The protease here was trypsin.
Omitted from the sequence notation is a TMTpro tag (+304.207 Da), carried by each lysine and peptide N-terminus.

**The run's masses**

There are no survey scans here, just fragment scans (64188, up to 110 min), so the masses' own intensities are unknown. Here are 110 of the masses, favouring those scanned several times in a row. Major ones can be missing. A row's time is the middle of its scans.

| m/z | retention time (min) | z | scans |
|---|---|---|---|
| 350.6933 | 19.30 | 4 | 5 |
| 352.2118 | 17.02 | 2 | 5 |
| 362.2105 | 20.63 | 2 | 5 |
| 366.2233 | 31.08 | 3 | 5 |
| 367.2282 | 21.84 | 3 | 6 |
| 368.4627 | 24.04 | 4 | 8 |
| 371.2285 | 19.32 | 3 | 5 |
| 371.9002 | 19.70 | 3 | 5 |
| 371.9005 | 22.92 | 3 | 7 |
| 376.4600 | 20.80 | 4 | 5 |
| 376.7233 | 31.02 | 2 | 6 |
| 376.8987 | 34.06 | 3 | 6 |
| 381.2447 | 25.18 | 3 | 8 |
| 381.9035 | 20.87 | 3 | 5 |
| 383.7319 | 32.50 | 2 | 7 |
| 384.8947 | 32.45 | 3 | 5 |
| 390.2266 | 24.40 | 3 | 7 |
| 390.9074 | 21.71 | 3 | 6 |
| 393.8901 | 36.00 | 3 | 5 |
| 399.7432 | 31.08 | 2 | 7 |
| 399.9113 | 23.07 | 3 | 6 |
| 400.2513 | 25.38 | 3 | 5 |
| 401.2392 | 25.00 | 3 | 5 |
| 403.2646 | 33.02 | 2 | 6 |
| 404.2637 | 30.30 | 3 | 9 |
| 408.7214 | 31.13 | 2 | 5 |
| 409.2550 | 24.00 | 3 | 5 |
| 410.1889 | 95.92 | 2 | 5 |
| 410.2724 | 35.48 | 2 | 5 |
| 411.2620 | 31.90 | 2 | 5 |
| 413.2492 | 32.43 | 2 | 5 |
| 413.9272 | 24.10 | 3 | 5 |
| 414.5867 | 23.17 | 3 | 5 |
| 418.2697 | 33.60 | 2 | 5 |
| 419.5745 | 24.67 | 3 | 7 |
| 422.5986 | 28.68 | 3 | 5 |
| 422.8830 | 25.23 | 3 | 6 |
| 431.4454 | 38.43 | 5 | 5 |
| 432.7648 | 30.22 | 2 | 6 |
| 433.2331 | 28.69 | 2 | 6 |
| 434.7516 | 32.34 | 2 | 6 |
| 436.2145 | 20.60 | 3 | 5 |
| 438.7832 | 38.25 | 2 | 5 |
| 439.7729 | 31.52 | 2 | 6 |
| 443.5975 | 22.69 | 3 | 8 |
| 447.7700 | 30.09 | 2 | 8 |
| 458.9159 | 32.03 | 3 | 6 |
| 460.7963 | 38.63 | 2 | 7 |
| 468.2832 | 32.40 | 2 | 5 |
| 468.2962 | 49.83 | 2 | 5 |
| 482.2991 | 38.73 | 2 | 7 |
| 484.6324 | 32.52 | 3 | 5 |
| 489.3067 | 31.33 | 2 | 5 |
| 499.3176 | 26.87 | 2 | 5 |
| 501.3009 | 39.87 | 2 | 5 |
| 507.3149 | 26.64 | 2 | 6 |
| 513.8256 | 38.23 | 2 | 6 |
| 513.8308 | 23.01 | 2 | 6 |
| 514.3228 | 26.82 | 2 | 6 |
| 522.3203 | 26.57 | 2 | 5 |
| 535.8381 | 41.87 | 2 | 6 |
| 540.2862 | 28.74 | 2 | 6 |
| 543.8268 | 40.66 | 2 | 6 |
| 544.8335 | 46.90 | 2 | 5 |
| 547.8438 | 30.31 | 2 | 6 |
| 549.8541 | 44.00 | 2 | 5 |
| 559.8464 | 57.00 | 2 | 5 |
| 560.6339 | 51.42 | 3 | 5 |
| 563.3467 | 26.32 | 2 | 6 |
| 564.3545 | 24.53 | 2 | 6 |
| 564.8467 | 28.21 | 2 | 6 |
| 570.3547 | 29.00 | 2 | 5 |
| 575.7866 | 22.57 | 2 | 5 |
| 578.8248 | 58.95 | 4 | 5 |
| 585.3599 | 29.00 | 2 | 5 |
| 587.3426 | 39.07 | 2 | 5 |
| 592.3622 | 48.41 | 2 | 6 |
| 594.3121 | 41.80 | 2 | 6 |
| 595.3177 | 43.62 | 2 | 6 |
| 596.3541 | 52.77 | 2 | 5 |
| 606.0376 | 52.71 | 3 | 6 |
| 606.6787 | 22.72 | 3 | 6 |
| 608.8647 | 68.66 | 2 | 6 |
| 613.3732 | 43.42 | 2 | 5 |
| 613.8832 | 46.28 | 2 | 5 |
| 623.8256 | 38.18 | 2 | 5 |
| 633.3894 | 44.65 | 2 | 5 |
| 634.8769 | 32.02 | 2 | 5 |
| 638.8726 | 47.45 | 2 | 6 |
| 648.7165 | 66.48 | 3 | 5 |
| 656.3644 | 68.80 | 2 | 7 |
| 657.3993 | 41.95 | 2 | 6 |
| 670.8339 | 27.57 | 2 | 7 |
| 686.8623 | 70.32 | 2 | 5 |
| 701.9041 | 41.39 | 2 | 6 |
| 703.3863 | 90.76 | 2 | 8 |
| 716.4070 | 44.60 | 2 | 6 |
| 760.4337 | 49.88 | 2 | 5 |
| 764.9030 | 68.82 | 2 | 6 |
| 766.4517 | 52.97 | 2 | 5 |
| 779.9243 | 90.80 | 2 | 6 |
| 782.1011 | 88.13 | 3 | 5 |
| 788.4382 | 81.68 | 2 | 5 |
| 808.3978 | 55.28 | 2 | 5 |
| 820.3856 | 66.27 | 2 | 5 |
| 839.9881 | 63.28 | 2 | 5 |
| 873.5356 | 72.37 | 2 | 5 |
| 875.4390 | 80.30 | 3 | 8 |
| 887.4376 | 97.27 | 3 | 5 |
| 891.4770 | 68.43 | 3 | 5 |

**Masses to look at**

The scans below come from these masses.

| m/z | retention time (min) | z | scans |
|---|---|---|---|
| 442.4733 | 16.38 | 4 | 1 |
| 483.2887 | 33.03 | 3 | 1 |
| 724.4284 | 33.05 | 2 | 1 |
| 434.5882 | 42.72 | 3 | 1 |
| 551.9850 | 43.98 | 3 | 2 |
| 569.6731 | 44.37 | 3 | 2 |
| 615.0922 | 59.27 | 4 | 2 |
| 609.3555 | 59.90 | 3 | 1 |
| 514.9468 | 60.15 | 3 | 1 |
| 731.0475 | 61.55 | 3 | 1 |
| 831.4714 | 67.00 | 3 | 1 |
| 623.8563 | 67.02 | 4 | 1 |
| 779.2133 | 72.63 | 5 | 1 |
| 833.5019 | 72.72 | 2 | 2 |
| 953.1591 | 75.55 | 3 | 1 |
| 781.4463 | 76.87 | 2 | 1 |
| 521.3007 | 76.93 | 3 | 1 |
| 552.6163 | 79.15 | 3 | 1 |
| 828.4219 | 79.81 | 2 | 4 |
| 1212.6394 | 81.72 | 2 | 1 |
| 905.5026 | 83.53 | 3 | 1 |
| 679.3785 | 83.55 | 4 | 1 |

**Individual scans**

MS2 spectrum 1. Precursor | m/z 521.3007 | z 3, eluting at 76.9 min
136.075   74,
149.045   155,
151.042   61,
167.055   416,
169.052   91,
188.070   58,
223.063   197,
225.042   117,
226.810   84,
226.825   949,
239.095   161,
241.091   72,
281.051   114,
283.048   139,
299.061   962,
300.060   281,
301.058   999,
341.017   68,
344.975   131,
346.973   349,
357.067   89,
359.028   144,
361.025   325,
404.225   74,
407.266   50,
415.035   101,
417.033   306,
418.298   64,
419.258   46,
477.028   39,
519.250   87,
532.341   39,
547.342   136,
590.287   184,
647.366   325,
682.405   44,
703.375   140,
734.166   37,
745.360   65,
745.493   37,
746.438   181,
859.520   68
Interpretation: NIDVLIADTAGR
Probability correct: 0.90
Fragment assignments:
136.075   74 <unknown>,
149.045   155 <unknown>,
151.042   61 <unknown>,
167.055   416 <unknown>,
169.052   91 <unknown>,
188.070   58 <unknown>,
223.063   197 <unknown>,
225.042   117 <unknown>,
226.810   84 <unknown>,
226.825   949 <unknown>,
239.095   161 <unknown>,
241.091   72 <unknown>,
281.051   114 <unknown>,
283.048   139 <unknown>,
299.061   962 <unknown>,
300.060   281 <unknown>,
301.058   999 <unknown>,
341.017   68 <unknown>,
344.975   131 <unknown>,
346.973   349 <unknown>,
357.067   89 <unknown>,
359.028   144 <unknown>,
361.025   325 <unknown>,
404.225   74 <y4>,
407.266   50 <unknown>,
415.035   101 <unknown>,
417.033   306 <unknown>,
418.298   64 <unknown>,
419.258   46 <b1>,
477.028   39 <unknown>,
519.250   87 <y5>,
532.341   39 <b2>,
547.342   136 <unknown>,
590.287   184 <y6>,
647.366   325 <b3>,
682.405   44 <unknown>,
703.375   140 <y7>,
734.166   37 <unknown>,
745.360   65 <unknown>,
745.493   37 <unknown>,
746.438   181 <b4>,
859.520   68 <b5>

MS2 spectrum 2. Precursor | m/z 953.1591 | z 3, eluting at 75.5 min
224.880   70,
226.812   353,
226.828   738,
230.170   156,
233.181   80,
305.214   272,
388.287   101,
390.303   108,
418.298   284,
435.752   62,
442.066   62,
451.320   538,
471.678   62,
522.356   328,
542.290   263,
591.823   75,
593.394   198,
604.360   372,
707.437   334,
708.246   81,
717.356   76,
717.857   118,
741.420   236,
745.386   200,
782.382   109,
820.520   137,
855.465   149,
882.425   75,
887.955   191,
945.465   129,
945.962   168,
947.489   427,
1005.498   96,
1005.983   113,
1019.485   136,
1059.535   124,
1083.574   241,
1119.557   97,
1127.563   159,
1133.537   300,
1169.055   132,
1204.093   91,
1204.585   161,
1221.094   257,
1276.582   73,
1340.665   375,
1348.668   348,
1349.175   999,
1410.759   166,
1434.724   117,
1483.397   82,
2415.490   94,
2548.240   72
Interpretation: LGEHNIDVLEGNEQFINAAK, carrying a calcium ion in place of two protons (+37.947 Da) at an undetermined site
Probability correct: 0.90
Fragment assignments:
224.880   70 <unknown>,
226.812   353 <unknown>,
226.828   738 <unknown>,
230.170   156 <unknown>,
233.181   80 <unknown>,
305.214   272 <intact tag>,
388.287   101 <unknown>,
390.303   108 <a1>,
418.298   284 <b1>,
435.752   62 <unknown>,
442.066   62 <unknown>,
451.320   538 <y1>,
471.678   62 <unknown>,
522.356   328 <y2>,
542.290   263 <b7^2+>,
591.823   75 <b8^2+>,
593.394   198 <y3>,
604.360   372 <b3>,
707.437   334 <y4>,
708.246   81 <unknown>,
717.356   76 <y10^2+>,
717.857   118 <y10^2+ isotope>,
741.420   236 <b4>,
745.386   200 <unknown>,
782.382   109 <unknown>,
820.520   137 <y5>,
855.465   149 <b5>,
882.425   75 <unknown>,
887.955   191 <y13^2+>,
945.465   129 <y14^2+>,
945.962   168 <y14^2+ isotope>,
947.489   427 <precursor-NH3^3+>,
1005.498   96 <unknown>,
1005.983   113 <unknown>,
1019.485   136 <b15^2+>,
1059.535   124 <unknown>,
1083.574   241 <b7>,
1119.557   97 <unknown>,
1127.563   159 <y17^2+>,
1133.537   300 <unknown>,
1169.055   132 <unknown>,
1204.093   91 <b19^2+>,
1204.585   161 <b19^2+ isotope>,
1221.094   257 <unknown>,
1276.582   73 <unknown>,
1340.665   375 <unknown>,
1348.668   348 <unknown>,
1349.175   999 <unknown>,
1410.759   166 <unknown>,
1434.724   117 <unknown>,
1483.397   82 <unknown>,
2415.490   94 <unknown>,
2548.240   72 <unknown>

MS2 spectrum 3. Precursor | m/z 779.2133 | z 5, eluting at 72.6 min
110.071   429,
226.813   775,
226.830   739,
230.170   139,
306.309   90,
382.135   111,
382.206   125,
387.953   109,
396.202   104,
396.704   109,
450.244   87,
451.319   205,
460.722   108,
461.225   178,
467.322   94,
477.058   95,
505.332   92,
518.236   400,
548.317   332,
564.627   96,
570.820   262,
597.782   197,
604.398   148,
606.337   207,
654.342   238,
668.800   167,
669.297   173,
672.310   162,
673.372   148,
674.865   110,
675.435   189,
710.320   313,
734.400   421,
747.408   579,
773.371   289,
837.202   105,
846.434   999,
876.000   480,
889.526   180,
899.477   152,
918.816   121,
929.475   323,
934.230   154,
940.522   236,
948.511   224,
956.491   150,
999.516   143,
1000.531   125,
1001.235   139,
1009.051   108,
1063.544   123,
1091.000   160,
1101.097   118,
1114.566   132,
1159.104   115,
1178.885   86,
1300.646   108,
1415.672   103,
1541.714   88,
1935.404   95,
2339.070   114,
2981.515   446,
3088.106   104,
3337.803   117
Interpretation: SLVAVDHNAHVEDPSHEGVKVDAITDYLPR
Probability correct: 0.90
Fragment assignments:
110.071   429 <immonium H>,
226.813   775 <unknown>,
226.830   739 <unknown>,
230.170   139 <unknown>,
306.309   90 <unknown>,
382.135   111 <unknown>,
382.206   125 <unknown>,
387.953   109 <unknown>,
396.202   104 <unknown>,
396.704   109 <unknown>,
450.244   87 <b10^3+>,
451.319   205 <unknown>,
460.722   108 <unknown>,
461.225   178 <unknown>,
467.322   94 <unknown>,
477.058   95 <unknown>,
505.332   92 <b2>,
518.236   400 <unknown>,
548.317   332 <y4>,
564.627   96 <b13^3+>,
570.820   262 <b8^2+>,
597.782   197 <unknown>,
604.398   148 <b3>,
606.337   207 <b9^2+>,
654.342   238 <unknown>,
668.800   167 <unknown>,
669.297   173 <unknown>,
672.310   162 <unknown>,
673.372   148 <unknown>,
674.865   110 <b10^2+>,
675.435   189 <b4>,
710.320   313 <unknown>,
734.400   421 <y17^3+>,
747.408   579 <unknown>,
773.371   289 <unknown>,
837.202   105 <unknown>,
846.434   999 <b13^2+>,
876.000   480 <y13^2+>,
889.526   180 <b6>,
899.477   152 <unknown>,
918.816   121 <unknown>,
929.475   323 <b15-H2O^2+>,
934.230   154 <unknown>,
940.522   236 <y14^2+>,
948.511   224 <y8>,
956.491   150 <unknown>,
999.516   143 <unknown>,
1000.531   125 <y15-NH3^2+>,
1001.235   139 <unknown>,
1009.051   108 <y15^2+>,
1063.544   123 <y9>,
1091.000   160 <unknown>,
1101.097   118 <y17^2+>,
1114.566   132 <unknown>,
1159.104   115 <unknown>,
1178.885   86 <unknown>,
1300.646   108 <unknown>,
1415.672   103 <unknown>,
1541.714   88 <unknown>,
1935.404   95 <unknown>,
2339.070   114 <unknown>,
2981.515   446 <unknown>,
3088.106   104 <unknown>,
3337.803   117 <unknown>

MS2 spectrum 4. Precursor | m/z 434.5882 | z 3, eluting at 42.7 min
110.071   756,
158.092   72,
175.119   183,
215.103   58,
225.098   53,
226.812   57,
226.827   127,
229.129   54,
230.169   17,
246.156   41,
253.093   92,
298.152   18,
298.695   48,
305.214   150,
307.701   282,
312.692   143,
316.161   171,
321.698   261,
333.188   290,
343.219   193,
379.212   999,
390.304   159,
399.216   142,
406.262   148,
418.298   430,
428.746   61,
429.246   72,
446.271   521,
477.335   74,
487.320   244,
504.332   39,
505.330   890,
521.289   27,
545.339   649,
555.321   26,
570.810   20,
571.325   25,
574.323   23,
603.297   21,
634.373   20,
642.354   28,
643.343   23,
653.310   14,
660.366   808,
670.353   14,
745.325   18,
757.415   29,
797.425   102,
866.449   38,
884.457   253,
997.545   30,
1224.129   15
Interpretation: ISHDVISAR
Probability correct: 0.99
Fragment assignments:
110.071   756 <immonium H>,
158.092   72 <y1-NH3>,
175.119   183 <y1>,
215.103   58 <int DV>,
225.098   53 <int SH>,
226.812   57 <unknown>,
226.827   127 <unknown>,
229.129   54 <y2-NH3>,
230.169   17 <unknown>,
246.156   41 <y2>,
253.093   92 <int HD>,
298.152   18 <unknown>,
298.695   48 <unknown>,
305.214   150 <intact tag>,
307.701   282 <unknown>,
312.692   143 <b3-H2O^2+>,
316.161   171 <y3-NH3>,
321.698   261 <b3^2+>,
333.188   290 <y3>,
343.219   193 <unknown>,
379.212   999 <b4^2+>,
390.304   159 <a1>,
399.216   142 <y7^2+>,
406.262   148 <unknown>,
418.298   430 <b1>,
428.746   61 <b5^2+>,
429.246   72 <y4-NH3>,
446.271   521 <y4>,
477.335   74 <a2>,
487.320   244 <b2-H2O>,
504.332   39 <unknown>,
505.330   890 <b2>,
521.289   27 <unknown>,
545.339   649 <y5>,
555.321   26 <b8-H2O^2+>,
570.810   20 <unknown>,
571.325   25 <unknown>,
574.323   23 <unknown>,
603.297   21 <unknown>,
634.373   20 <unknown>,
642.354   28 <y6-H2O>,
643.343   23 <y6-NH3>,
653.310   14 <unknown>,
660.366   808 <y6>,
670.353   14 <unknown>,
745.325   18 <unknown>,
757.415   29 <b4>,
797.425   102 <y7>,
866.449   38 <y8-H2O>,
884.457   253 <y8>,
997.545   30 <unknown>,
1224.129   15 <unknown>

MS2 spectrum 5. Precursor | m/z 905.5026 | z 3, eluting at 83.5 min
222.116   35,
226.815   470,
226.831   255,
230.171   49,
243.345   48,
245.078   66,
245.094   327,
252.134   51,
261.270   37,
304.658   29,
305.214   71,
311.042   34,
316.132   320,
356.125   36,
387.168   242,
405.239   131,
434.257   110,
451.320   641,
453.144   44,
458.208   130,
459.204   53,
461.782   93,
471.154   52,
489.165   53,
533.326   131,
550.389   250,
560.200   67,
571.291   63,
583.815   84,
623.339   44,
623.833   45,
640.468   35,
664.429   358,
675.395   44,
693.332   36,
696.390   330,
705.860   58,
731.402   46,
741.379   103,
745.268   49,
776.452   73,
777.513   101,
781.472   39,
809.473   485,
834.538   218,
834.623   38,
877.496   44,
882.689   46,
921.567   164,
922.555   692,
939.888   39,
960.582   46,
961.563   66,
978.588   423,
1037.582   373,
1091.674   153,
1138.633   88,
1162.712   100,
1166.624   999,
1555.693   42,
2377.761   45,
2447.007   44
Interpretation: EVYLIDEPM[Oxidation]AAAIGSGLNVK
Probability correct: 0.99
Fragment assignments:
222.116   35 <unknown>,
226.815   470 <unknown>,
226.831   255 <unknown>,
230.171   49 <unknown>,
243.345   48 <unknown>,
245.078   66 <int DE>,
245.094   327 <int PM[Oxidation]>,
252.134   51 <unknown>,
261.270   37 <unknown>,
304.658   29 <unknown>,
305.214   71 <intact tag>,
311.042   34 <unknown>,
316.132   320 <int PM[Oxidation]A>,
356.125   36 <unknown>,
387.168   242 <int PM[Oxidation]AA>,
405.239   131 <unknown>,
434.257   110 <b1>,
451.320   641 <y1>,
453.144   44 <unknown>,
458.208   130 <int PM[Oxidation]AAA>,
459.204   53 <unknown>,
461.782   93 <unknown>,
471.154   52 <unknown>,
489.165   53 <int DEPM[Oxidation]>,
533.326   131 <b2>,
550.389   250 <y2>,
560.200   67 <unknown>,
571.291   63 <int PM[Oxidation]AAAI>,
583.815   84 <unknown>,
623.339   44 <unknown>,
623.833   45 <unknown>,
640.468   35 <unknown>,
664.429   358 <y3>,
675.395   44 <unknown>,
693.332   36 <unknown>,
696.390   330 <b3>,
705.860   58 <unknown>,
731.402   46 <unknown>,
741.379   103 <unknown>,
745.268   49 <unknown>,
776.452   73 <unknown>,
777.513   101 <y4>,
781.472   39 <unknown>,
809.473   485 <b4>,
834.538   218 <y5>,
834.623   38 <unknown>,
877.496   44 <unknown>,
882.689   46 <unknown>,
921.567   164 <y6>,
922.555   692 <b5>,
939.888   39 <unknown>,
960.582   46 <y7-H2O>,
961.563   66 <y7-NH3>,
978.588   423 <y7>,
1037.582   373 <b6>,
1091.674   153 <y8>,
1138.633   88 <a7>,
1162.712   100 <y9>,
1166.624   999 <b7>,
1555.693   42 <unknown>,
2377.761   45 <unknown>,
2447.007   44 <unknown>

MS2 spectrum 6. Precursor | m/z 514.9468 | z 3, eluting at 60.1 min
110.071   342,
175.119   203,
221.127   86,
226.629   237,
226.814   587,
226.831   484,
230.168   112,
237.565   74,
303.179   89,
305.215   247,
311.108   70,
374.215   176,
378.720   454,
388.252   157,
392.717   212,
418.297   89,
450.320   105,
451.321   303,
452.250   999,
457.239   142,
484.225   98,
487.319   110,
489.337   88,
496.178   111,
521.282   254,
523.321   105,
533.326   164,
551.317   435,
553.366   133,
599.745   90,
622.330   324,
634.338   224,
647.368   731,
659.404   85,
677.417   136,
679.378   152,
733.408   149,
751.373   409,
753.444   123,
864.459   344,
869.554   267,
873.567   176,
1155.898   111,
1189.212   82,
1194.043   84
Interpretation: M[Oxidation]VQLETFAQR
Probability correct: 0.99
Fragment assignments:
110.071   342 <unknown>,
175.119   203 <y1>,
221.127   86 <unknown>,
226.629   237 <unknown>,
226.814   587 <unknown>,
226.831   484 <unknown>,
230.168   112 <unknown>,
237.565   74 <unknown>,
303.179   89 <y2>,
305.215   247 <intact tag>,
311.108   70 <unknown>,
374.215   176 <y3>,
378.720   454 <unknown>,
388.252   157 <unknown>,
392.717   212 <unknown>,
418.297   89 <unknown>,
450.320   105 <unknown>,
451.321   303 <unknown>,
452.250   999 <b1>,
457.239   142 <unknown>,
484.225   98 <unknown>,
487.319   110 <b2-CH4SO>,
489.337   88 <unknown>,
496.178   111 <unknown>,
521.282   254 <y4>,
523.321   105 <a2>,
533.326   164 <unknown>,
551.317   435 <b2>,
553.366   133 <unknown>,
599.745   90 <unknown>,
622.330   324 <y5>,
634.338   224 <unknown>,
647.368   731 <unknown>,
659.404   85 <unknown>,
677.417   136 <unknown>,
679.378   152 <b3>,
733.408   149 <unknown>,
751.373   409 <y6>,
753.444   123 <unknown>,
864.459   344 <y7>,
869.554   267 <unknown>,
873.567   176 <unknown>,
1155.898   111 <unknown>,
1189.212   82 <unknown>,
1194.043   84 <unknown>

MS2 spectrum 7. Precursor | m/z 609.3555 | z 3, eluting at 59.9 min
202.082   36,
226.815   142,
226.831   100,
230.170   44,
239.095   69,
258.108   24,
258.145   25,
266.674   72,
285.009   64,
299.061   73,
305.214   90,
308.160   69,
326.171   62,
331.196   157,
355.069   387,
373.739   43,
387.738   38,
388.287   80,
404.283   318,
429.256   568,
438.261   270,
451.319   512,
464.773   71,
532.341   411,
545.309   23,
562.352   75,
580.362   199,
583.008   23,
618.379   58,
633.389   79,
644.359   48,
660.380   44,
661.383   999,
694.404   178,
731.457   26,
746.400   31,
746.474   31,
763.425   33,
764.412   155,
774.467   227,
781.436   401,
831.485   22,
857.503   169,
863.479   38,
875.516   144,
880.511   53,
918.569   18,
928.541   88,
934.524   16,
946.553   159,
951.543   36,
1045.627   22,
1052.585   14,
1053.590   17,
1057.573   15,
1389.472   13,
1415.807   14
Interpretation: VQEITAVSNEK
Probability correct: 0.99
Fragment assignments:
202.082   36 <int SN>,
226.815   142 <unknown>,
226.831   100 <unknown>,
230.170   44 <unknown>,
239.095   69 <unknown>,
258.108   24 <int QE>,
258.145   25 <int AVS>,
266.674   72 <unknown>,
285.009   64 <unknown>,
299.061   73 <unknown>,
305.214   90 <intact tag>,
308.160   69 <unknown>,
326.171   62 <unknown>,
331.196   157 <unknown>,
355.069   387 <unknown>,
373.739   43 <unknown>,
387.738   38 <unknown>,
388.287   80 <unknown>,
404.283   318 <b1>,
429.256   568 <unknown>,
438.261   270 <unknown>,
451.319   512 <y1>,
464.773   71 <unknown>,
532.341   411 <b2>,
545.309   23 <unknown>,
562.352   75 <y2-H2O>,
580.362   199 <y2>,
583.008   23 <unknown>,
618.379   58 <unknown>,
633.389   79 <a3>,
644.359   48 <b3-NH3>,
660.380   44 <unknown>,
661.383   999 <b3>,
694.404   178 <y3>,
731.457   26 <unknown>,
746.400   31 <unknown>,
746.474   31 <a4>,
763.425   33 <y4-H2O>,
764.412   155 <y4-NH3>,
774.467   227 <b4>,
781.436   401 <y4>,
831.485   22 <unknown>,
857.503   169 <b5-H2O>,
863.479   38 <y5-NH3>,
875.516   144 <b5>,
880.511   53 <y5>,
918.569   18 <unknown>,
928.541   88 <b6-H2O>,
934.524   16 <y6-NH3>,
946.553   159 <b6>,
951.543   36 <y6>,
1045.627   22 <b7>,
1052.585   14 <y7>,
1053.590   17 <y7 isotope>,
1057.573   15 <unknown>,
1389.472   13 <unknown>,
1415.807   14 <unknown>

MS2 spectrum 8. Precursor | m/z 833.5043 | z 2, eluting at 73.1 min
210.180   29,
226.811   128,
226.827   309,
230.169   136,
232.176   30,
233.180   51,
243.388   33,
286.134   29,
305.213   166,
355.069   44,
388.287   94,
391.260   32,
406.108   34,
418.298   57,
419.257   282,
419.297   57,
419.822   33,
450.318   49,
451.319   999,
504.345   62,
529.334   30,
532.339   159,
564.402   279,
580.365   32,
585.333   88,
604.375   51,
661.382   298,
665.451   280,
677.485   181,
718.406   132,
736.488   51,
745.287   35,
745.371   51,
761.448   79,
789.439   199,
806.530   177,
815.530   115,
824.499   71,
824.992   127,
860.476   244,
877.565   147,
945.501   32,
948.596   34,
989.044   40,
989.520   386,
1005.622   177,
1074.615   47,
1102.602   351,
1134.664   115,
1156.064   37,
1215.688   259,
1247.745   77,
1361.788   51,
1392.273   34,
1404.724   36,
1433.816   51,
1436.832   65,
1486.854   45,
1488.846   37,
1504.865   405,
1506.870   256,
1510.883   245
Interpretation: NLEGAAELIK
Probability correct: 0.99
Fragment assignments:
210.180   29 <unknown>,
226.811   128 <unknown>,
226.827   309 <unknown>,
230.169   136 <unknown>,
232.176   30 <unknown>,
233.180   51 <unknown>,
243.388   33 <unknown>,
286.134   29 <unknown>,
305.213   166 <intact tag>,
355.069   44 <unknown>,
388.287   94 <unknown>,
391.260   32 <a1>,
406.108   34 <unknown>,
418.298   57 <unknown>,
419.257   282 <b1>,
419.297   57 <unknown>,
419.822   33 <unknown>,
450.318   49 <unknown>,
451.319   999 <y1>,
504.345   62 <a2>,
529.334   30 <unknown>,
532.339   159 <b2>,
564.402   279 <y2>,
580.365   32 <unknown>,
585.333   88 <unknown>,
604.375   51 <unknown>,
661.382   298 <b3>,
665.451   280 <unknown>,
677.485   181 <y3>,
718.406   132 <b4>,
736.488   51 <unknown>,
745.287   35 <unknown>,
745.371   51 <unknown>,
761.448   79 <a5>,
789.439   199 <b5>,
806.530   177 <y4>,
815.530   115 <unknown>,
824.499   71 <precursor-H2O^2+>,
824.992   127 <precursor-NH3^2+>,
860.476   244 <b6>,
877.565   147 <y5>,
945.501   32 <unknown>,
948.596   34 <y6>,
989.044   40 <unknown>,
989.520   386 <b7>,
1005.622   177 <y7>,
1074.615   47 <unknown>,
1102.602   351 <b8>,
1134.664   115 <y8>,
1156.064   37 <unknown>,
1215.688   259 <b9>,
1247.745   77 <y9>,
1361.788   51 <unknown>,
1392.273   34 <unknown>,
1404.724   36 <unknown>,
1433.816   51 <unknown>,
1436.832   65 <unknown>,
1486.854   45 <unknown>,
1488.846   37 <unknown>,
1504.865   405 <unknown>,
1506.870   256 <unknown>,
1510.883   245 <unknown>

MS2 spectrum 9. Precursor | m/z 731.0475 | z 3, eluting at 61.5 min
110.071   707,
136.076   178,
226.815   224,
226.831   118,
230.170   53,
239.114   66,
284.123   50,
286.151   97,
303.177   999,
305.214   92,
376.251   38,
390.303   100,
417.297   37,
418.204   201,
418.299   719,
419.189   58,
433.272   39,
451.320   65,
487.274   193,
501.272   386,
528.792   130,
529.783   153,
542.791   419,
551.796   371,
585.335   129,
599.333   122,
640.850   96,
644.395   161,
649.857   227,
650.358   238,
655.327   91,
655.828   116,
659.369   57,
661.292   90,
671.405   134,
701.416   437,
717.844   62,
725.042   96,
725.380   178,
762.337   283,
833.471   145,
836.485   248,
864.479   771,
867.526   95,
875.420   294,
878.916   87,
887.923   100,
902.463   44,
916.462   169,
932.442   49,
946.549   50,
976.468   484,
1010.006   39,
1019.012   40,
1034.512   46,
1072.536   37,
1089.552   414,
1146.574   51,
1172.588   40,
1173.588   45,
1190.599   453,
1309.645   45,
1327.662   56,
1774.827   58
Interpretation: LPEGYHTLTLTQDDQR
Probability correct: 0.99
Fragment assignments:
110.071   707 <immonium H>,
136.076   178 <immonium Y>,
226.815   224 <unknown>,
226.831   118 <unknown>,
230.170   53 <unknown>,
239.114   66 <int HT>,
284.123   50 <int PEG>,
286.151   97 <y2-NH3>,
303.177   999 <y2>,
305.214   92 <intact tag>,
376.251   38 <unknown>,
390.303   100 <a1>,
417.297   37 <unknown>,
418.204   201 <y3>,
418.299   719 <b1>,
419.189   58 <unknown>,
433.272   39 <unknown>,
451.320   65 <unknown>,
487.274   193 <unknown>,
501.272   386 <b6^2+>,
528.792   130 <unknown>,
529.783   153 <unknown>,
542.791   419 <b7-H2O^2+>,
551.796   371 <b7^2+>,
585.335   129 <unknown>,
599.333   122 <b8-H2O^2+>,
640.850   96 <unknown>,
644.395   161 <b3>,
649.857   227 <b9-H2O^2+>,
650.358   238 <b9-H2O^2+ isotope>,
655.327   91 <y11-H2O^2+>,
655.828   116 <y11-H2O^2+ isotope>,
659.369   57 <unknown>,
661.292   90 <y5>,
671.405   134 <unknown>,
701.416   437 <b4>,
717.844   62 <unknown>,
725.042   96 <precursor-H2O^3+>,
725.380   178 <precursor-H2O^3+ isotope>,
762.337   283 <y6>,
833.471   145 <unknown>,
836.485   248 <a5>,
864.479   771 <b5>,
867.526   95 <unknown>,
875.420   294 <y7>,
878.916   87 <y15-NH3^2+>,
887.923   100 <unknown>,
902.463   44 <unknown>,
916.462   169 <unknown>,
932.442   49 <unknown>,
946.549   50 <unknown>,
976.468   484 <y8>,
1010.006   39 <unknown>,
1019.012   40 <unknown>,
1034.512   46 <unknown>,
1072.536   37 <y9-NH3>,
1089.552   414 <y9>,
1146.574   51 <unknown>,
1172.588   40 <y10-H2O>,
1173.588   45 <y10-H2O isotope>,
1190.599   453 <y10>,
1309.645   45 <y11-H2O>,
1327.662   56 <y11>,
1774.827   58 <unknown>

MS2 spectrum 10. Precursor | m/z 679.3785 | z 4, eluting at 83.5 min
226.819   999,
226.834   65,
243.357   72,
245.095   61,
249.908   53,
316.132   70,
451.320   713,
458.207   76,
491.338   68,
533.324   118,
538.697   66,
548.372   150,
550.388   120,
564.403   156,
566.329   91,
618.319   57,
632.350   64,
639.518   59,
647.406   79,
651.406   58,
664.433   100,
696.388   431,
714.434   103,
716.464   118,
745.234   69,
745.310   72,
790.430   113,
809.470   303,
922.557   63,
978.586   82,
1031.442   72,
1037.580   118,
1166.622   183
The same neutral mass as scan 5, at another charge and at about the same time. The peaks in common include that scan's b4, b5, b6, b7, y1, y2, y3 and y7.
Interpretation: EVYLIDEPM[Oxidation]AAAIGSGLNVK
Probability correct: 0.99
Fragment assignments:
226.819   999 <unknown>,
226.834   65 <unknown>,
243.357   72 <unknown>,
245.095   61 <int PM[Oxidation]>,
249.908   53 <unknown>,
316.132   70 <int PM[Oxidation]A>,
451.320   713 <y1>,
458.207   76 <int PM[Oxidation]AAA>,
491.338   68 <unknown>,
533.324   118 <b2>,
538.697   66 <unknown>,
548.372   150 <unknown>,
550.388   120 <y2>,
564.403   156 <unknown>,
566.329   91 <unknown>,
618.319   57 <unknown>,
632.350   64 <unknown>,
639.518   59 <unknown>,
647.406   79 <y3-NH3>,
651.406   58 <unknown>,
664.433   100 <y3>,
696.388   431 <b3>,
714.434   103 <unknown>,
716.464   118 <unknown>,
745.234   69 <unknown>,
745.310   72 <unknown>,
790.430   113 <unknown>,
809.470   303 <b4>,
922.557   63 <b5>,
978.586   82 <y7>,
1031.442   72 <unknown>,
1037.580   118 <b6>,
1166.622   183 <b7>

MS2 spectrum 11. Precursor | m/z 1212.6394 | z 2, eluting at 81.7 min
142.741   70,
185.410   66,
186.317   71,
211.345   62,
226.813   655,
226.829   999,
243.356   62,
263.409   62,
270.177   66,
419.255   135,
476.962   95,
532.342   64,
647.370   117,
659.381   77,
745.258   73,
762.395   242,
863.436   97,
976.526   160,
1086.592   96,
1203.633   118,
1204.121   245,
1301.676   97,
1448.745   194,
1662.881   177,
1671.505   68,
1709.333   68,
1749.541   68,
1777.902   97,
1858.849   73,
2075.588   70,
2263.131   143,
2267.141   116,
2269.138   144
Interpretation: NLDDTIFNTNIEATQAIAR
Probability correct: 0.99
Fragment assignments:
142.741   70 <unknown>,
185.410   66 <unknown>,
186.317   71 <unknown>,
211.345   62 <unknown>,
226.813   655 <unknown>,
226.829   999 <unknown>,
243.356   62 <unknown>,
263.409   62 <unknown>,
270.177   66 <unknown>,
419.255   135 <b1>,
476.962   95 <unknown>,
532.342   64 <b2>,
647.370   117 <b3>,
659.381   77 <y6>,
745.258   73 <unknown>,
762.395   242 <b4>,
863.436   97 <b5>,
976.526   160 <b6>,
1086.592   96 <y10>,
1203.633   118 <precursor-H2O^2+>,
1204.121   245 <precursor-NH3^2+>,
1301.676   97 <y12>,
1448.745   194 <y13>,
1662.881   177 <y15>,
1671.505   68 <unknown>,
1709.333   68 <unknown>,
1749.541   68 <unknown>,
1777.902   97 <y16>,
1858.849   73 <unknown>,
2075.588   70 <unknown>,
2263.131   143 <unknown>,
2267.141   116 <unknown>,
2269.138   144 <unknown>

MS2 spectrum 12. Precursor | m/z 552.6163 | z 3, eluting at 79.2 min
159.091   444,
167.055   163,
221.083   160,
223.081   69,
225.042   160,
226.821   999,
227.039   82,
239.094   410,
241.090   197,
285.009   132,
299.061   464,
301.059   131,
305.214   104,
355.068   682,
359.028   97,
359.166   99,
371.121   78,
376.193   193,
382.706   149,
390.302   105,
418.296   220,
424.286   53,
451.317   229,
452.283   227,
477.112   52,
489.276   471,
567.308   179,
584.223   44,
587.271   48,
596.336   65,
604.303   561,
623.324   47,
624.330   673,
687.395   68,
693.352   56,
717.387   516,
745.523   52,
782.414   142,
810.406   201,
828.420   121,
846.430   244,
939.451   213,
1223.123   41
Interpretation: FN[Deamidated]GWELDINSR
Probability correct: 0.99
Fragment assignments:
159.091   444 <immonium W>,
167.055   163 <unknown>,
221.083   160 <unknown>,
223.081   69 <unknown>,
225.042   160 <unknown>,
226.821   999 <unknown>,
227.039   82 <unknown>,
239.094   410 <unknown>,
241.090   197 <unknown>,
285.009   132 <unknown>,
299.061   464 <unknown>,
301.059   131 <unknown>,
305.214   104 <intact tag>,
355.068   682 <unknown>,
359.028   97 <unknown>,
359.166   99 <y3-NH3>,
371.121   78 <unknown>,
376.193   193 <y3>,
382.706   149 <unknown>,
390.302   105 <unknown>,
418.296   220 <unknown>,
424.286   53 <a1>,
451.317   229 <unknown>,
452.283   227 <b1>,
477.112   52 <unknown>,
489.276   471 <y4>,
567.308   179 <b2>,
584.223   44 <unknown>,
587.271   48 <y5-NH3>,
596.336   65 <a3>,
604.303   561 <y5>,
623.324   47 <unknown>,
624.330   673 <b3>,
687.395   68 <unknown>,
693.352   56 <unknown>,
717.387   516 <y6>,
745.523   52 <unknown>,
782.414   142 <a4>,
810.406   201 <b4>,
828.420   121 <y7-H2O>,
846.430   244 <y7>,
939.451   213 <b5>,
1223.123   41 <unknown>

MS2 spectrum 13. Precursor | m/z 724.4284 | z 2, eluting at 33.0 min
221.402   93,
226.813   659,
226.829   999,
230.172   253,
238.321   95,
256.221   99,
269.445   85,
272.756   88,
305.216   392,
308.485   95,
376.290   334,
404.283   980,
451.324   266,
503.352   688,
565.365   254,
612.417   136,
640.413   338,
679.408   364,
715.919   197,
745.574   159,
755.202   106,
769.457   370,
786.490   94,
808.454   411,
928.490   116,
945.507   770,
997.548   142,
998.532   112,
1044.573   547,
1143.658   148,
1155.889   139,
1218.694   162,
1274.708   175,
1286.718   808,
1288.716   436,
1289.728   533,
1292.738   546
Interpretation: VVHENNK
Probability correct: 0.99
Fragment assignments:
221.402   93 <unknown>,
226.813   659 <unknown>,
226.829   999 <unknown>,
230.172   253 <unknown>,
238.321   95 <unknown>,
256.221   99 <unknown>,
269.445   85 <unknown>,
272.756   88 <unknown>,
305.216   392 <intact tag>,
308.485   95 <unknown>,
376.290   334 <a1>,
404.283   980 <b1>,
451.324   266 <y1>,
503.352   688 <b2>,
565.365   254 <y2>,
612.417   136 <a3>,
640.413   338 <b3>,
679.408   364 <y3>,
715.919   197 <precursor-NH3^2+>,
745.574   159 <unknown>,
755.202   106 <unknown>,
769.457   370 <b4>,
786.490   94 <unknown>,
808.454   411 <y4>,
928.490   116 <y5-NH3>,
945.507   770 <y5>,
997.548   142 <b6>,
998.532   112 <unknown>,
1044.573   547 <y6>,
1143.658   148 <unknown>,
1155.889   139 <unknown>,
1218.694   162 <unknown>,
1274.708   175 <unknown>,
1286.718   808 <unknown>,
1288.716   436 <unknown>,
1289.728   533 <unknown>,
1292.738   546 <unknown>

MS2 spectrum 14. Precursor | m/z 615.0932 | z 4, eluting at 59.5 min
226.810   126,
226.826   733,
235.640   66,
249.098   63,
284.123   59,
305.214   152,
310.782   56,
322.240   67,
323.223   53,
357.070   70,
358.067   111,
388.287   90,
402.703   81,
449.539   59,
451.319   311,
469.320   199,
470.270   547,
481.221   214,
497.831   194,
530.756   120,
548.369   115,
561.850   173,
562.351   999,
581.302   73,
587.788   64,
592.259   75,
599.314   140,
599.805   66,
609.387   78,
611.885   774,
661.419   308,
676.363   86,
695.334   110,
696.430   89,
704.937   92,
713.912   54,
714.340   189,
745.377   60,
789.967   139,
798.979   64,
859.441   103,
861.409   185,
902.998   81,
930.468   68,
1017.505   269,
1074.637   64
Interpretation: TVKGEVVSSTFDEPPTR
Probability correct: 0.99
Fragment assignments:
226.810   126 <unknown>,
226.826   733 <unknown>,
235.640   66 <y4^2+>,
249.098   63 <unknown>,
284.123   59 <unknown>,
305.214   152 <intact tag>,
310.782   56 <unknown>,
322.240   67 <unknown>,
323.223   53 <unknown>,
357.070   70 <unknown>,
358.067   111 <unknown>,
388.287   90 <unknown>,
402.703   81 <unknown>,
449.539   59 <unknown>,
451.319   311 <unknown>,
469.320   199 <b3^2+>,
470.270   547 <y4>,
481.221   214 <unknown>,
497.831   194 <b4^2+>,
530.756   120 <unknown>,
548.369   115 <unknown>,
561.850   173 <unknown>,
562.351   999 <b5^2+>,
581.302   73 <y5-H2O>,
587.788   64 <unknown>,
592.259   75 <unknown>,
599.314   140 <y5>,
599.805   66 <unknown>,
609.387   78 <unknown>,
611.885   774 <b6^2+>,
661.419   308 <b7^2+>,
676.363   86 <unknown>,
695.334   110 <unknown>,
696.430   89 <unknown>,
704.937   92 <b8^2+>,
713.912   54 <unknown>,
714.340   189 <y6>,
745.377   60 <unknown>,
789.967   139 <b10-H2O^2+>,
798.979   64 <b10^2+>,
859.441   103 <unknown>,
861.409   185 <y7>,
902.998   81 <unknown>,
930.468   68 <unknown>,
1017.505   269 <unknown>,
1074.637   64 <unknown>

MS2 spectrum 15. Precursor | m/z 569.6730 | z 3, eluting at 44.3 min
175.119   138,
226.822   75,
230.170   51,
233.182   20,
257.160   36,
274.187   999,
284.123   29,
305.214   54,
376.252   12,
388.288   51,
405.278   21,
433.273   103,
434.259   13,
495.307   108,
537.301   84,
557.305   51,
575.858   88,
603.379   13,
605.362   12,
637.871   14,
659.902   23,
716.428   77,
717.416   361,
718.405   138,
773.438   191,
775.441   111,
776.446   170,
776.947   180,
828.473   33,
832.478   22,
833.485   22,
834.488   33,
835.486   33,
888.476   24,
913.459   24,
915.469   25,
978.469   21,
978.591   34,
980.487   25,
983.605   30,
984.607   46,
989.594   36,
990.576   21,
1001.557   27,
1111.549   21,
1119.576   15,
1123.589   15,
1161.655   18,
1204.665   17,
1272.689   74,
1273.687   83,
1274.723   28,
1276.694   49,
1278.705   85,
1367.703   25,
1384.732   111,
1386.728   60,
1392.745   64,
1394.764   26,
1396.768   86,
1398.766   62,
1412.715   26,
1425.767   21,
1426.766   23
Interpretation: QLGDKPADVR
Probability correct: 0.99
Fragment assignments:
175.119   138 <y1>,
226.822   75 <unknown>,
230.170   51 <unknown>,
233.182   20 <unknown>,
257.160   36 <y2-NH3>,
274.187   999 <y2>,
284.123   29 <int PAD>,
305.214   54 <intact tag>,
376.252   12 <unknown>,
388.288   51 <unknown>,
405.278   21 <a1>,
433.273   103 <b1>,
434.259   13 <unknown>,
495.307   108 <y6^2+>,
537.301   84 <unknown>,
557.305   51 <y5>,
575.858   88 <b5^2+>,
603.379   13 <b3>,
605.362   12 <int GDK>,
637.871   14 <y9^2+>,
659.902   23 <b7^2+>,
716.428   77 <int DKPA>,
717.416   361 <b8^2+>,
718.405   138 <b4>,
773.438   191 <unknown>,
775.441   111 <unknown>,
776.446   170 <unknown>,
776.947   180 <unknown>,
828.473   33 <unknown>,
832.478   22 <unknown>,
833.485   22 <unknown>,
834.488   33 <unknown>,
835.486   33 <unknown>,
888.476   24 <unknown>,
913.459   24 <unknown>,
915.469   25 <unknown>,
978.469   21 <unknown>,
978.591   34 <unknown>,
980.487   25 <unknown>,
983.605   30 <unknown>,
984.607   46 <unknown>,
989.594   36 <unknown>,
990.576   21 <unknown>,
1001.557   27 <unknown>,
1111.549   21 <unknown>,
1119.576   15 <unknown>,
1123.589   15 <unknown>,
1161.655   18 <y8>,
1204.665   17 <unknown>,
1272.689   74 <unknown>,
1273.687   83 <unknown>,
1274.723   28 <unknown>,
1276.694   49 <unknown>,
1278.705   85 <unknown>,
1367.703   25 <unknown>,
1384.732   111 <unknown>,
1386.728   60 <unknown>,
1392.745   64 <unknown>,
1394.764   26 <unknown>,
1396.768   86 <unknown>,
1398.766   62 <unknown>,
1412.715   26 <unknown>,
1425.767   21 <unknown>,
1426.766   23 <unknown>

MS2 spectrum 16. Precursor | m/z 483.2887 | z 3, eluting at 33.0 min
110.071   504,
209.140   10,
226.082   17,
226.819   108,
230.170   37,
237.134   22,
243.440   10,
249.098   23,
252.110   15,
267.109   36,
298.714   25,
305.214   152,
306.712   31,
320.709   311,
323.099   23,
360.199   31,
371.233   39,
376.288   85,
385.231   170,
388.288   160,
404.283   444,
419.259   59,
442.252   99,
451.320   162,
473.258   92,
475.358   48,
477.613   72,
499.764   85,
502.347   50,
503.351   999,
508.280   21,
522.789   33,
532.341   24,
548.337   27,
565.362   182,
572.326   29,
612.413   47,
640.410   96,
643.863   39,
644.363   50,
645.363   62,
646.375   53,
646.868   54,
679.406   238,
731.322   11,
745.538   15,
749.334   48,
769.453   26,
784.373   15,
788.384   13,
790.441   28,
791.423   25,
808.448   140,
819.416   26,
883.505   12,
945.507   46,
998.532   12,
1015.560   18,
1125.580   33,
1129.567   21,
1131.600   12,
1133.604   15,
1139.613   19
Same neutral mass as scan 13, at another charge and at about the same time. Shared peaks include that scan's b2, b3, b4, y1, y2, y3, y4 and y5.
Interpretation: VVHENNK
Probability correct: 0.99
Fragment assignments:
110.071   504 <immonium H>,
209.140   10 <int VH-CO>,
226.082   17 <unknown>,
226.819   108 <unknown>,
230.170   37 <unknown>,
237.134   22 <int VH>,
243.440   10 <unknown>,
249.098   23 <int HE-H2O>,
252.110   15 <unknown>,
267.109   36 <int HE>,
298.714   25 <unknown>,
305.214   152 <intact tag>,
306.712   31 <unknown>,
320.709   311 <b3^2+>,
323.099   23 <unknown>,
360.199   31 <unknown>,
371.233   39 <unknown>,
376.288   85 <a1>,
385.231   170 <b4^2+>,
388.288   160 <unknown>,
404.283   444 <b1>,
419.259   59 <unknown>,
442.252   99 <b5^2+>,
451.320   162 <y1>,
473.258   92 <y5^2+>,
475.358   48 <a2>,
477.613   72 <precursor-NH3^3+>,
499.764   85 <unknown>,
502.347   50 <unknown>,
503.351   999 <b2>,
508.280   21 <unknown>,
522.789   33 <y6^2+>,
532.341   24 <unknown>,
548.337   27 <y2-NH3>,
565.362   182 <y2>,
572.326   29 <unknown>,
612.413   47 <a3>,
640.410   96 <b3>,
643.863   39 <unknown>,
644.363   50 <unknown>,
645.363   62 <unknown>,
646.375   53 <unknown>,
646.868   54 <unknown>,
679.406   238 <y3>,
731.322   11 <unknown>,
745.538   15 <unknown>,
749.334   48 <unknown>,
769.453   26 <b4>,
784.373   15 <unknown>,
788.384   13 <unknown>,
790.441   28 <y4-H2O>,
791.423   25 <y4-NH3>,
808.448   140 <y4>,
819.416   26 <unknown>,
883.505   12 <unknown>,
945.507   46 <y5>,
998.532   12 <unknown>,
1015.560   18 <unknown>,
1125.580   33 <unknown>,
1129.567   21 <unknown>,
1131.600   12 <unknown>,
1133.604   15 <unknown>,
1139.613   19 <unknown>

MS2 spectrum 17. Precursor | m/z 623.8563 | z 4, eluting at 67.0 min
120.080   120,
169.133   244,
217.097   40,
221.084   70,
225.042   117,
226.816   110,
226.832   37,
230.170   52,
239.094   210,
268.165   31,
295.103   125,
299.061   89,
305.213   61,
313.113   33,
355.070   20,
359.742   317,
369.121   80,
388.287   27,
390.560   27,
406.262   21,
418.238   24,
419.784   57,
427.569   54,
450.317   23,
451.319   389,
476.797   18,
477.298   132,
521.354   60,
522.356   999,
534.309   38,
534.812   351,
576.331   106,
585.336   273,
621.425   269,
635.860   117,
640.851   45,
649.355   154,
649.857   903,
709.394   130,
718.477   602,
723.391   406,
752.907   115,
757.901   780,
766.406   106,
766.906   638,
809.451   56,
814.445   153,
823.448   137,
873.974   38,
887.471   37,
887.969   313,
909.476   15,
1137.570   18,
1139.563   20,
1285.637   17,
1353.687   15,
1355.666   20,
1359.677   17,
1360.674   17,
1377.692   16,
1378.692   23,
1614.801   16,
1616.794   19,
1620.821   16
Interpretation: TKDDTEFSLEPVAK
Probability correct: 0.99
Fragment assignments:
120.080   120 <immonium F>,
169.133   244 <unknown>,
217.097   40 <unknown>,
221.084   70 <unknown>,
225.042   117 <unknown>,
226.816   110 <unknown>,
226.832   37 <unknown>,
230.170   52 <unknown>,
239.094   210 <unknown>,
268.165   31 <int PVA>,
295.103   125 <unknown>,
299.061   89 <unknown>,
305.213   61 <intact tag>,
313.113   33 <unknown>,
355.070   20 <unknown>,
359.742   317 <y4^2+>,
369.121   80 <unknown>,
388.287   27 <unknown>,
390.560   27 <unknown>,
406.262   21 <b1>,
418.238   24 <unknown>,
419.784   57 <b2^2+>,
427.569   54 <unknown>,
450.317   23 <unknown>,
451.319   389 <y1>,
476.797   18 <unknown>,
477.298   132 <b3^2+>,
521.354   60 <unknown>,
522.356   999 <y2>,
534.309   38 <unknown>,
534.812   351 <b4^2+>,
576.331   106 <b5-H2O^2+>,
585.336   273 <b5^2+>,
621.425   269 <y3>,
635.860   117 <unknown>,
640.851   45 <b6-H2O^2+>,
649.355   154 <unknown>,
649.857   903 <b6^2+>,
709.394   130 <unknown>,
718.477   602 <y4>,
723.391   406 <b7^2+>,
752.907   115 <unknown>,
757.901   780 <b8-H2O^2+>,
766.406   106 <unknown>,
766.906   638 <b8^2+>,
809.451   56 <unknown>,
814.445   153 <b9-H2O^2+>,
823.448   137 <b9^2+>,
873.974   38 <unknown>,
887.471   37 <unknown>,
887.969   313 <b10^2+>,
909.476   15 <unknown>,
1137.570   18 <unknown>,
1139.563   20 <unknown>,
1285.637   17 <unknown>,
1353.687   15 <unknown>,
1355.666   20 <unknown>,
1359.677   17 <unknown>,
1360.674   17 <unknown>,
1377.692   16 <unknown>,
1378.692   23 <unknown>,
1614.801   16 <unknown>,
1616.794   19 <unknown>,
1620.821   16 <unknown>

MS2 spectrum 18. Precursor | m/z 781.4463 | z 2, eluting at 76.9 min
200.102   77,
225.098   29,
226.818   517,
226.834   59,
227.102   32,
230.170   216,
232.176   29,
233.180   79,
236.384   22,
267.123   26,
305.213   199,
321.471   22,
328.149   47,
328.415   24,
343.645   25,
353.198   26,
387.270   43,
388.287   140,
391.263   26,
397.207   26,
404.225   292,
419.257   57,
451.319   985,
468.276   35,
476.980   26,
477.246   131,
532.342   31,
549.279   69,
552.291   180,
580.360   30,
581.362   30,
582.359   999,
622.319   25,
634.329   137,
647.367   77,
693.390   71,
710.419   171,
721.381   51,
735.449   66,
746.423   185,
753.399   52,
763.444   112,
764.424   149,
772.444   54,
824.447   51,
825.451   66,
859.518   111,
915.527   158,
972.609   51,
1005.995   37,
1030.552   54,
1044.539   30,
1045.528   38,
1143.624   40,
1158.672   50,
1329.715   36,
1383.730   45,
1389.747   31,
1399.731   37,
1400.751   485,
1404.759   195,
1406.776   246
Same neutral mass as scan 1, at another charge and at about the same time. Shared peaks include scan 1's b1, b2, b3, b5 and y4.
Interpretation: NIDVLIADTAGR
Probability correct: 0.99
Fragment assignments:
200.102   77 <unknown>,
225.098   29 <unknown>,
226.818   517 <unknown>,
226.834   59 <unknown>,
227.102   32 <unknown>,
230.170   216 <unknown>,
232.176   29 <unknown>,
233.180   79 <unknown>,
236.384   22 <unknown>,
267.123   26 <unknown>,
305.213   199 <intact tag>,
321.471   22 <unknown>,
328.149   47 <unknown>,
328.415   24 <unknown>,
343.645   25 <unknown>,
353.198   26 <unknown>,
387.270   43 <unknown>,
388.287   140 <unknown>,
391.263   26 <a1>,
397.207   26 <unknown>,
404.225   292 <y4>,
419.257   57 <b1>,
451.319   985 <unknown>,
468.276   35 <unknown>,
476.980   26 <unknown>,
477.246   131 <unknown>,
532.342   31 <b2>,
549.279   69 <unknown>,
552.291   180 <unknown>,
580.360   30 <unknown>,
581.362   30 <unknown>,
582.359   999 <unknown>,
622.319   25 <unknown>,
634.329   137 <unknown>,
647.367   77 <b3>,
693.390   71 <unknown>,
710.419   171 <unknown>,
721.381   51 <unknown>,
735.449   66 <unknown>,
746.423   185 <unknown>,
753.399   52 <unknown>,
763.444   112 <unknown>,
764.424   149 <unknown>,
772.444   54 <precursor-H2O^2+>,
824.447   51 <unknown>,
825.451   66 <unknown>,
859.518   111 <b5>,
915.527   158 <y9>,
972.609   51 <b6>,
1005.995   37 <unknown>,
1030.552   54 <y10>,
1044.539   30 <unknown>,
1045.528   38 <unknown>,
1143.624   40 <y11>,
1158.672   50 <b8>,
1329.715   36 <unknown>,
1383.730   45 <unknown>,
1389.747   31 <unknown>,
1399.731   37 <unknown>,
1400.751   485 <unknown>,
1404.759   195 <unknown>,
1406.776   246 <unknown>

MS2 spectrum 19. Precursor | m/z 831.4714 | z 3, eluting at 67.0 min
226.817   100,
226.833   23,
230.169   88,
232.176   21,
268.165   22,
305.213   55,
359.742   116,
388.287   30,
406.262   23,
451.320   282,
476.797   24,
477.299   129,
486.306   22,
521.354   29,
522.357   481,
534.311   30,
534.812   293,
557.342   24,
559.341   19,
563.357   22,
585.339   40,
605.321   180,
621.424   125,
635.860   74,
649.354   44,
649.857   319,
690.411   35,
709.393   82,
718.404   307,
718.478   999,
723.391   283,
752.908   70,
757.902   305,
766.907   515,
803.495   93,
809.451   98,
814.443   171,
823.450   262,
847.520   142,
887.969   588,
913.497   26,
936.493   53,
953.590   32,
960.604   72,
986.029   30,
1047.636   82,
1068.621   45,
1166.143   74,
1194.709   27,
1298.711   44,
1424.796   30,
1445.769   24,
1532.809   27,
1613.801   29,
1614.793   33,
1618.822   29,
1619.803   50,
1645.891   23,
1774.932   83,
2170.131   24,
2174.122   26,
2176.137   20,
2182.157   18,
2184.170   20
Same neutral mass as scan 17, in a different charge state and at about the same time. Shared peaks include that scan's b8^2+, b9^2+, b10^2+, y1, y2, y3, y4 and y4^2+.
Interpretation: TKDDTEFSLEPVAK
Probability correct: 0.99
Fragment assignments:
226.817   100 <unknown>,
226.833   23 <unknown>,
230.169   88 <unknown>,
232.176   21 <unknown>,
268.165   22 <int PVA>,
305.213   55 <intact tag>,
359.742   116 <y4^2+>,
388.287   30 <unknown>,
406.262   23 <b1>,
451.320   282 <y1>,
476.797   24 <unknown>,
477.299   129 <b3^2+>,
486.306   22 <unknown>,
521.354   29 <unknown>,
522.357   481 <y2>,
534.311   30 <unknown>,
534.812   293 <b4^2+>,
557.342   24 <unknown>,
559.341   19 <unknown>,
563.357   22 <unknown>,
585.339   40 <b5^2+>,
605.321   180 <unknown>,
621.424   125 <y3>,
635.860   74 <unknown>,
649.354   44 <unknown>,
649.857   319 <b6^2+>,
690.411   35 <unknown>,
709.393   82 <unknown>,
718.404   307 <unknown>,
718.478   999 <y4>,
723.391   283 <b7^2+>,
752.908   70 <unknown>,
757.902   305 <b8-H2O^2+>,
766.907   515 <b8^2+>,
803.495   93 <unknown>,
809.451   98 <unknown>,
814.443   171 <b9-H2O^2+>,
823.450   262 <b9^2+>,
847.520   142 <y5>,
887.969   588 <b10^2+>,
913.497   26 <unknown>,
936.493   53 <b11^2+>,
953.590   32 <b3>,
960.604   72 <y6>,
986.029   30 <b12^2+>,
1047.636   82 <y7>,
1068.621   45 <b4>,
1166.143   74 <unknown>,
1194.709   27 <y8>,
1298.711   44 <b6>,
1424.796   30 <y10>,
1445.769   24 <b7>,
1532.809   27 <b8>,
1613.801   29 <unknown>,
1614.793   33 <unknown>,
1618.822   29 <unknown>,
1619.803   50 <unknown>,
1645.891   23 <b9>,
1774.932   83 <b10>,
2170.131   24 <unknown>,
2174.122   26 <unknown>,
2176.137   20 <unknown>,
2182.157   18 <unknown>,
2184.170   20 <unknown>

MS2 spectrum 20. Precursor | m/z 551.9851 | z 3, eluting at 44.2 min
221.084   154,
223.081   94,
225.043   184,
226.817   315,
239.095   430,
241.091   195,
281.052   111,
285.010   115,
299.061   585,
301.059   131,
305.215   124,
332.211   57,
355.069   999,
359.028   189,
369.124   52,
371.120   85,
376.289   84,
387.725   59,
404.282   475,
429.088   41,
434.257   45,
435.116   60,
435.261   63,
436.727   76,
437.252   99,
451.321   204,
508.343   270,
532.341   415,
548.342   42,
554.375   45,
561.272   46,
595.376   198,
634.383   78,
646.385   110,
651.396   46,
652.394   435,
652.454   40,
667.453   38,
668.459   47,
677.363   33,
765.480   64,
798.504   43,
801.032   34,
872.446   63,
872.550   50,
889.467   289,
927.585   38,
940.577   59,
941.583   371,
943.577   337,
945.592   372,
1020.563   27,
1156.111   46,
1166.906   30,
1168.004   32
Interpretation: VQNQDLGSGK
Probability correct: 0.99
Fragment assignments:
221.084   154 <unknown>,
223.081   94 <unknown>,
225.043   184 <unknown>,
226.817   315 <unknown>,
239.095   430 <unknown>,
241.091   195 <unknown>,
281.052   111 <unknown>,
285.010   115 <unknown>,
299.061   585 <unknown>,
301.059   131 <unknown>,
305.215   124 <intact tag>,
332.211   57 <unknown>,
355.069   999 <unknown>,
359.028   189 <unknown>,
369.124   52 <unknown>,
371.120   85 <unknown>,
376.289   84 <a1>,
387.725   59 <unknown>,
404.282   475 <b1>,
429.088   41 <unknown>,
434.257   45 <unknown>,
435.116   60 <unknown>,
435.261   63 <unknown>,
436.727   76 <unknown>,
437.252   99 <unknown>,
451.321   204 <y1>,
508.343   270 <y2>,
532.341   415 <b2>,
548.342   42 <unknown>,
554.375   45 <unknown>,
561.272   46 <unknown>,
595.376   198 <y3>,
634.383   78 <y4-H2O>,
646.385   110 <b3>,
651.396   46 <unknown>,
652.394   435 <y4>,
652.454   40 <unknown>,
667.453   38 <unknown>,
668.459   47 <unknown>,
677.363   33 <unknown>,
765.480   64 <y5>,
798.504   43 <unknown>,
801.032   34 <unknown>,
872.446   63 <b5-NH3>,
872.550   50 <unknown>,
889.467   289 <b5>,
927.585   38 <unknown>,
940.577   59 <unknown>,
941.583   371 <unknown>,
943.577   337 <unknown>,
945.592   372 <unknown>,
1020.563   27 <unknown>,
1156.111   46 <unknown>,
1166.906   30 <unknown>,
1168.004   32 <unknown>

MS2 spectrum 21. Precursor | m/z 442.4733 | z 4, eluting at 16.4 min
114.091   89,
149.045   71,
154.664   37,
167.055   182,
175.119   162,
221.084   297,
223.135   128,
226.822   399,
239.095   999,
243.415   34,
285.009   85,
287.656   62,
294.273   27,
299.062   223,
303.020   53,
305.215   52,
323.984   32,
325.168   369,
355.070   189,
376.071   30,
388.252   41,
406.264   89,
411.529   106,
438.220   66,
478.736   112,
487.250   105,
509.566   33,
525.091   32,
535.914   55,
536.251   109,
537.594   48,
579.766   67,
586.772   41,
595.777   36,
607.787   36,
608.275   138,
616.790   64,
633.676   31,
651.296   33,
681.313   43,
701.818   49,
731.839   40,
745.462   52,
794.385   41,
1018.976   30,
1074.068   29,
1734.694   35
Interpretation: TEGSDNREENRR
Probability correct: 0.99
Fragment assignments:
114.091   89 <unknown>,
149.045   71 <unknown>,
154.664   37 <unknown>,
167.055   182 <unknown>,
175.119   162 <y1>,
221.084   297 <unknown>,
223.135   128 <y3^2+>,
226.822   399 <unknown>,
239.095   999 <unknown>,
243.415   34 <unknown>,
285.009   85 <unknown>,
287.656   62 <y4^2+>,
294.273   27 <unknown>,
299.062   223 <unknown>,
303.020   53 <unknown>,
305.215   52 <intact tag>,
323.984   32 <unknown>,
325.168   369 <y7^3+>,
355.070   189 <unknown>,
376.071   30 <unknown>,
388.252   41 <unknown>,
406.264   89 <b1>,
411.529   106 <y10^3+>,
438.220   66 <precursor-NH3^4+>,
478.736   112 <y7-NH3^2+>,
487.250   105 <y7^2+>,
509.566   33 <unknown>,
525.091   32 <unknown>,
535.914   55 <unknown>,
536.251   109 <y8-NH3^2+>,
537.594   48 <unknown>,
579.766   67 <y9-NH3^2+>,
586.772   41 <unknown>,
595.777   36 <unknown>,
607.787   36 <y10-H2O^2+>,
608.275   138 <y10-NH3^2+>,
616.790   64 <y10^2+>,
633.676   31 <unknown>,
651.296   33 <unknown>,
681.313   43 <y11^2+>,
701.818   49 <unknown>,
731.839   40 <unknown>,
745.462   52 <unknown>,
794.385   41 <b5>,
1018.976   30 <unknown>,
1074.068   29 <unknown>,
1734.694   35 <unknown>

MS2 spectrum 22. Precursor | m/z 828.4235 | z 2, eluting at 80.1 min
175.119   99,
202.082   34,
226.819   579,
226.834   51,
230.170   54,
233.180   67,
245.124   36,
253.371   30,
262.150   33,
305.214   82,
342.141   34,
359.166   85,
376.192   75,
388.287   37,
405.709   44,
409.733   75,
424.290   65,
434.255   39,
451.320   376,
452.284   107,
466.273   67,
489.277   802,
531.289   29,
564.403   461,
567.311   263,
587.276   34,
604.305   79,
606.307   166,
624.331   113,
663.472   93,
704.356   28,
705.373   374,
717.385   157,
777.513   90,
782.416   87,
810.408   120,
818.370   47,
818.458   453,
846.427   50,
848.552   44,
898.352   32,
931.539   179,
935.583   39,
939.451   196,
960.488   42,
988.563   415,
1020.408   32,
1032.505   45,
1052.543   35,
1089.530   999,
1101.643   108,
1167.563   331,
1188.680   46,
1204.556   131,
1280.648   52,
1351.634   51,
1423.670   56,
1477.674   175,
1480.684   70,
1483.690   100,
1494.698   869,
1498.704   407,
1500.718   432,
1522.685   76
Same neutral mass as scan 12, in a different charge state. Shared peaks include that scan's b3, b4, b5, y3, y4, y5, y6 and y7.
Interpretation: FN[Deamidated]GWELDINSR
Probability correct: 0.99
Fragment assignments:
175.119   99 <y1>,
202.082   34 <unknown>,
226.819   579 <unknown>,
226.834   51 <unknown>,
230.170   54 <unknown>,
233.180   67 <unknown>,
245.124   36 <y2-NH3>,
253.371   30 <unknown>,
262.150   33 <y2>,
305.214   82 <intact tag>,
342.141   34 <unknown>,
359.166   85 <y3-NH3>,
376.192   75 <y3>,
388.287   37 <unknown>,
405.709   44 <unknown>,
409.733   75 <unknown>,
424.290   65 <a1>,
434.255   39 <unknown>,
451.320   376 <unknown>,
452.284   107 <b1>,
466.273   67 <unknown>,
489.277   802 <y4>,
531.289   29 <unknown>,
564.403   461 <unknown>,
567.311   263 <b2>,
587.276   34 <y5-NH3>,
604.305   79 <y5>,
606.307   166 <unknown>,
624.331   113 <b3>,
663.472   93 <unknown>,
704.356   28 <unknown>,
705.373   374 <unknown>,
717.385   157 <y6>,
777.513   90 <unknown>,
782.416   87 <a4>,
810.408   120 <b4>,
818.370   47 <unknown>,
818.458   453 <unknown>,
846.427   50 <y7>,
848.552   44 <unknown>,
898.352   32 <unknown>,
931.539   179 <unknown>,
935.583   39 <unknown>,
939.451   196 <b5>,
960.488   42 <unknown>,
988.563   415 <unknown>,
1020.408   32 <unknown>,
1032.505   45 <y8>,
1052.543   35 <b6>,
1089.530   999 <y9>,
1101.643   108 <unknown>,
1167.563   331 <b7>,
1188.680   46 <unknown>,
1204.556   131 <y10>,
1280.648   52 <b8>,
1351.634   51 <unknown>,
1423.670   56 <unknown>,
1477.674   175 <unknown>,
1480.684   70 <unknown>,
1483.690   100 <unknown>,
1494.698   869 <unknown>,
1498.704   407 <unknown>,
1500.718   432 <unknown>,
1522.685   76 <unknown>

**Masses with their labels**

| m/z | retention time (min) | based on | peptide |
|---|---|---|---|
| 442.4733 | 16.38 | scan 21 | TEGSDNREENRR |
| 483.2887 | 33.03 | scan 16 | VVHENNK |
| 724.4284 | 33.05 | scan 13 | VVHENNK |
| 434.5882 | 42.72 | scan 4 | ISHDVISAR |
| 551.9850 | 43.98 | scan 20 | VQNQDLGSGK |
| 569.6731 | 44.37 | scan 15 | QLGDKPADVR |
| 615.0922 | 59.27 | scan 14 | TVKGEVVSSTFDEPPTR |
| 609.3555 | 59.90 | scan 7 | VQEITAVSNEK |
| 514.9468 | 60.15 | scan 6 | M[Oxidation]VQLETFAQR |
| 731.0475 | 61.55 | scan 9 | LPEGYHTLTLTQDDQR |
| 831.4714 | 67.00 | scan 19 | TKDDTEFSLEPVAK |
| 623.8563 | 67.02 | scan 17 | TKDDTEFSLEPVAK |
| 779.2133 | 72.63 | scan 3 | SLVAVDHNAHVEDPSHEGVKVDAITDYLPR |
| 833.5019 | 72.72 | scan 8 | NLEGAAELIK |
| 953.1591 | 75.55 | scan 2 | LGEHNIDVLEGNEQFINAAK and a calcium ion in place of two protons (+37.947 Da), position not fixed by the fragments |
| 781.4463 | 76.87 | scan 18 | NIDVLIADTAGR |
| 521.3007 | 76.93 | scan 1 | NIDVLIADTAGR |
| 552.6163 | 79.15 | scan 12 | FN[Deamidated]GWELDINSR |
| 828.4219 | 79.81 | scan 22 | FN[Deamidated]GWELDINSR |
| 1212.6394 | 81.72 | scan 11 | NLDDTIFNTNIEATQAIAR |
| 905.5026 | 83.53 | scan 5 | EVYLIDEPM[Oxidation]AAAIGSGLNVK |
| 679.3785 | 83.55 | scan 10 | EVYLIDEPM[Oxidation]AAAIGSGLNVK |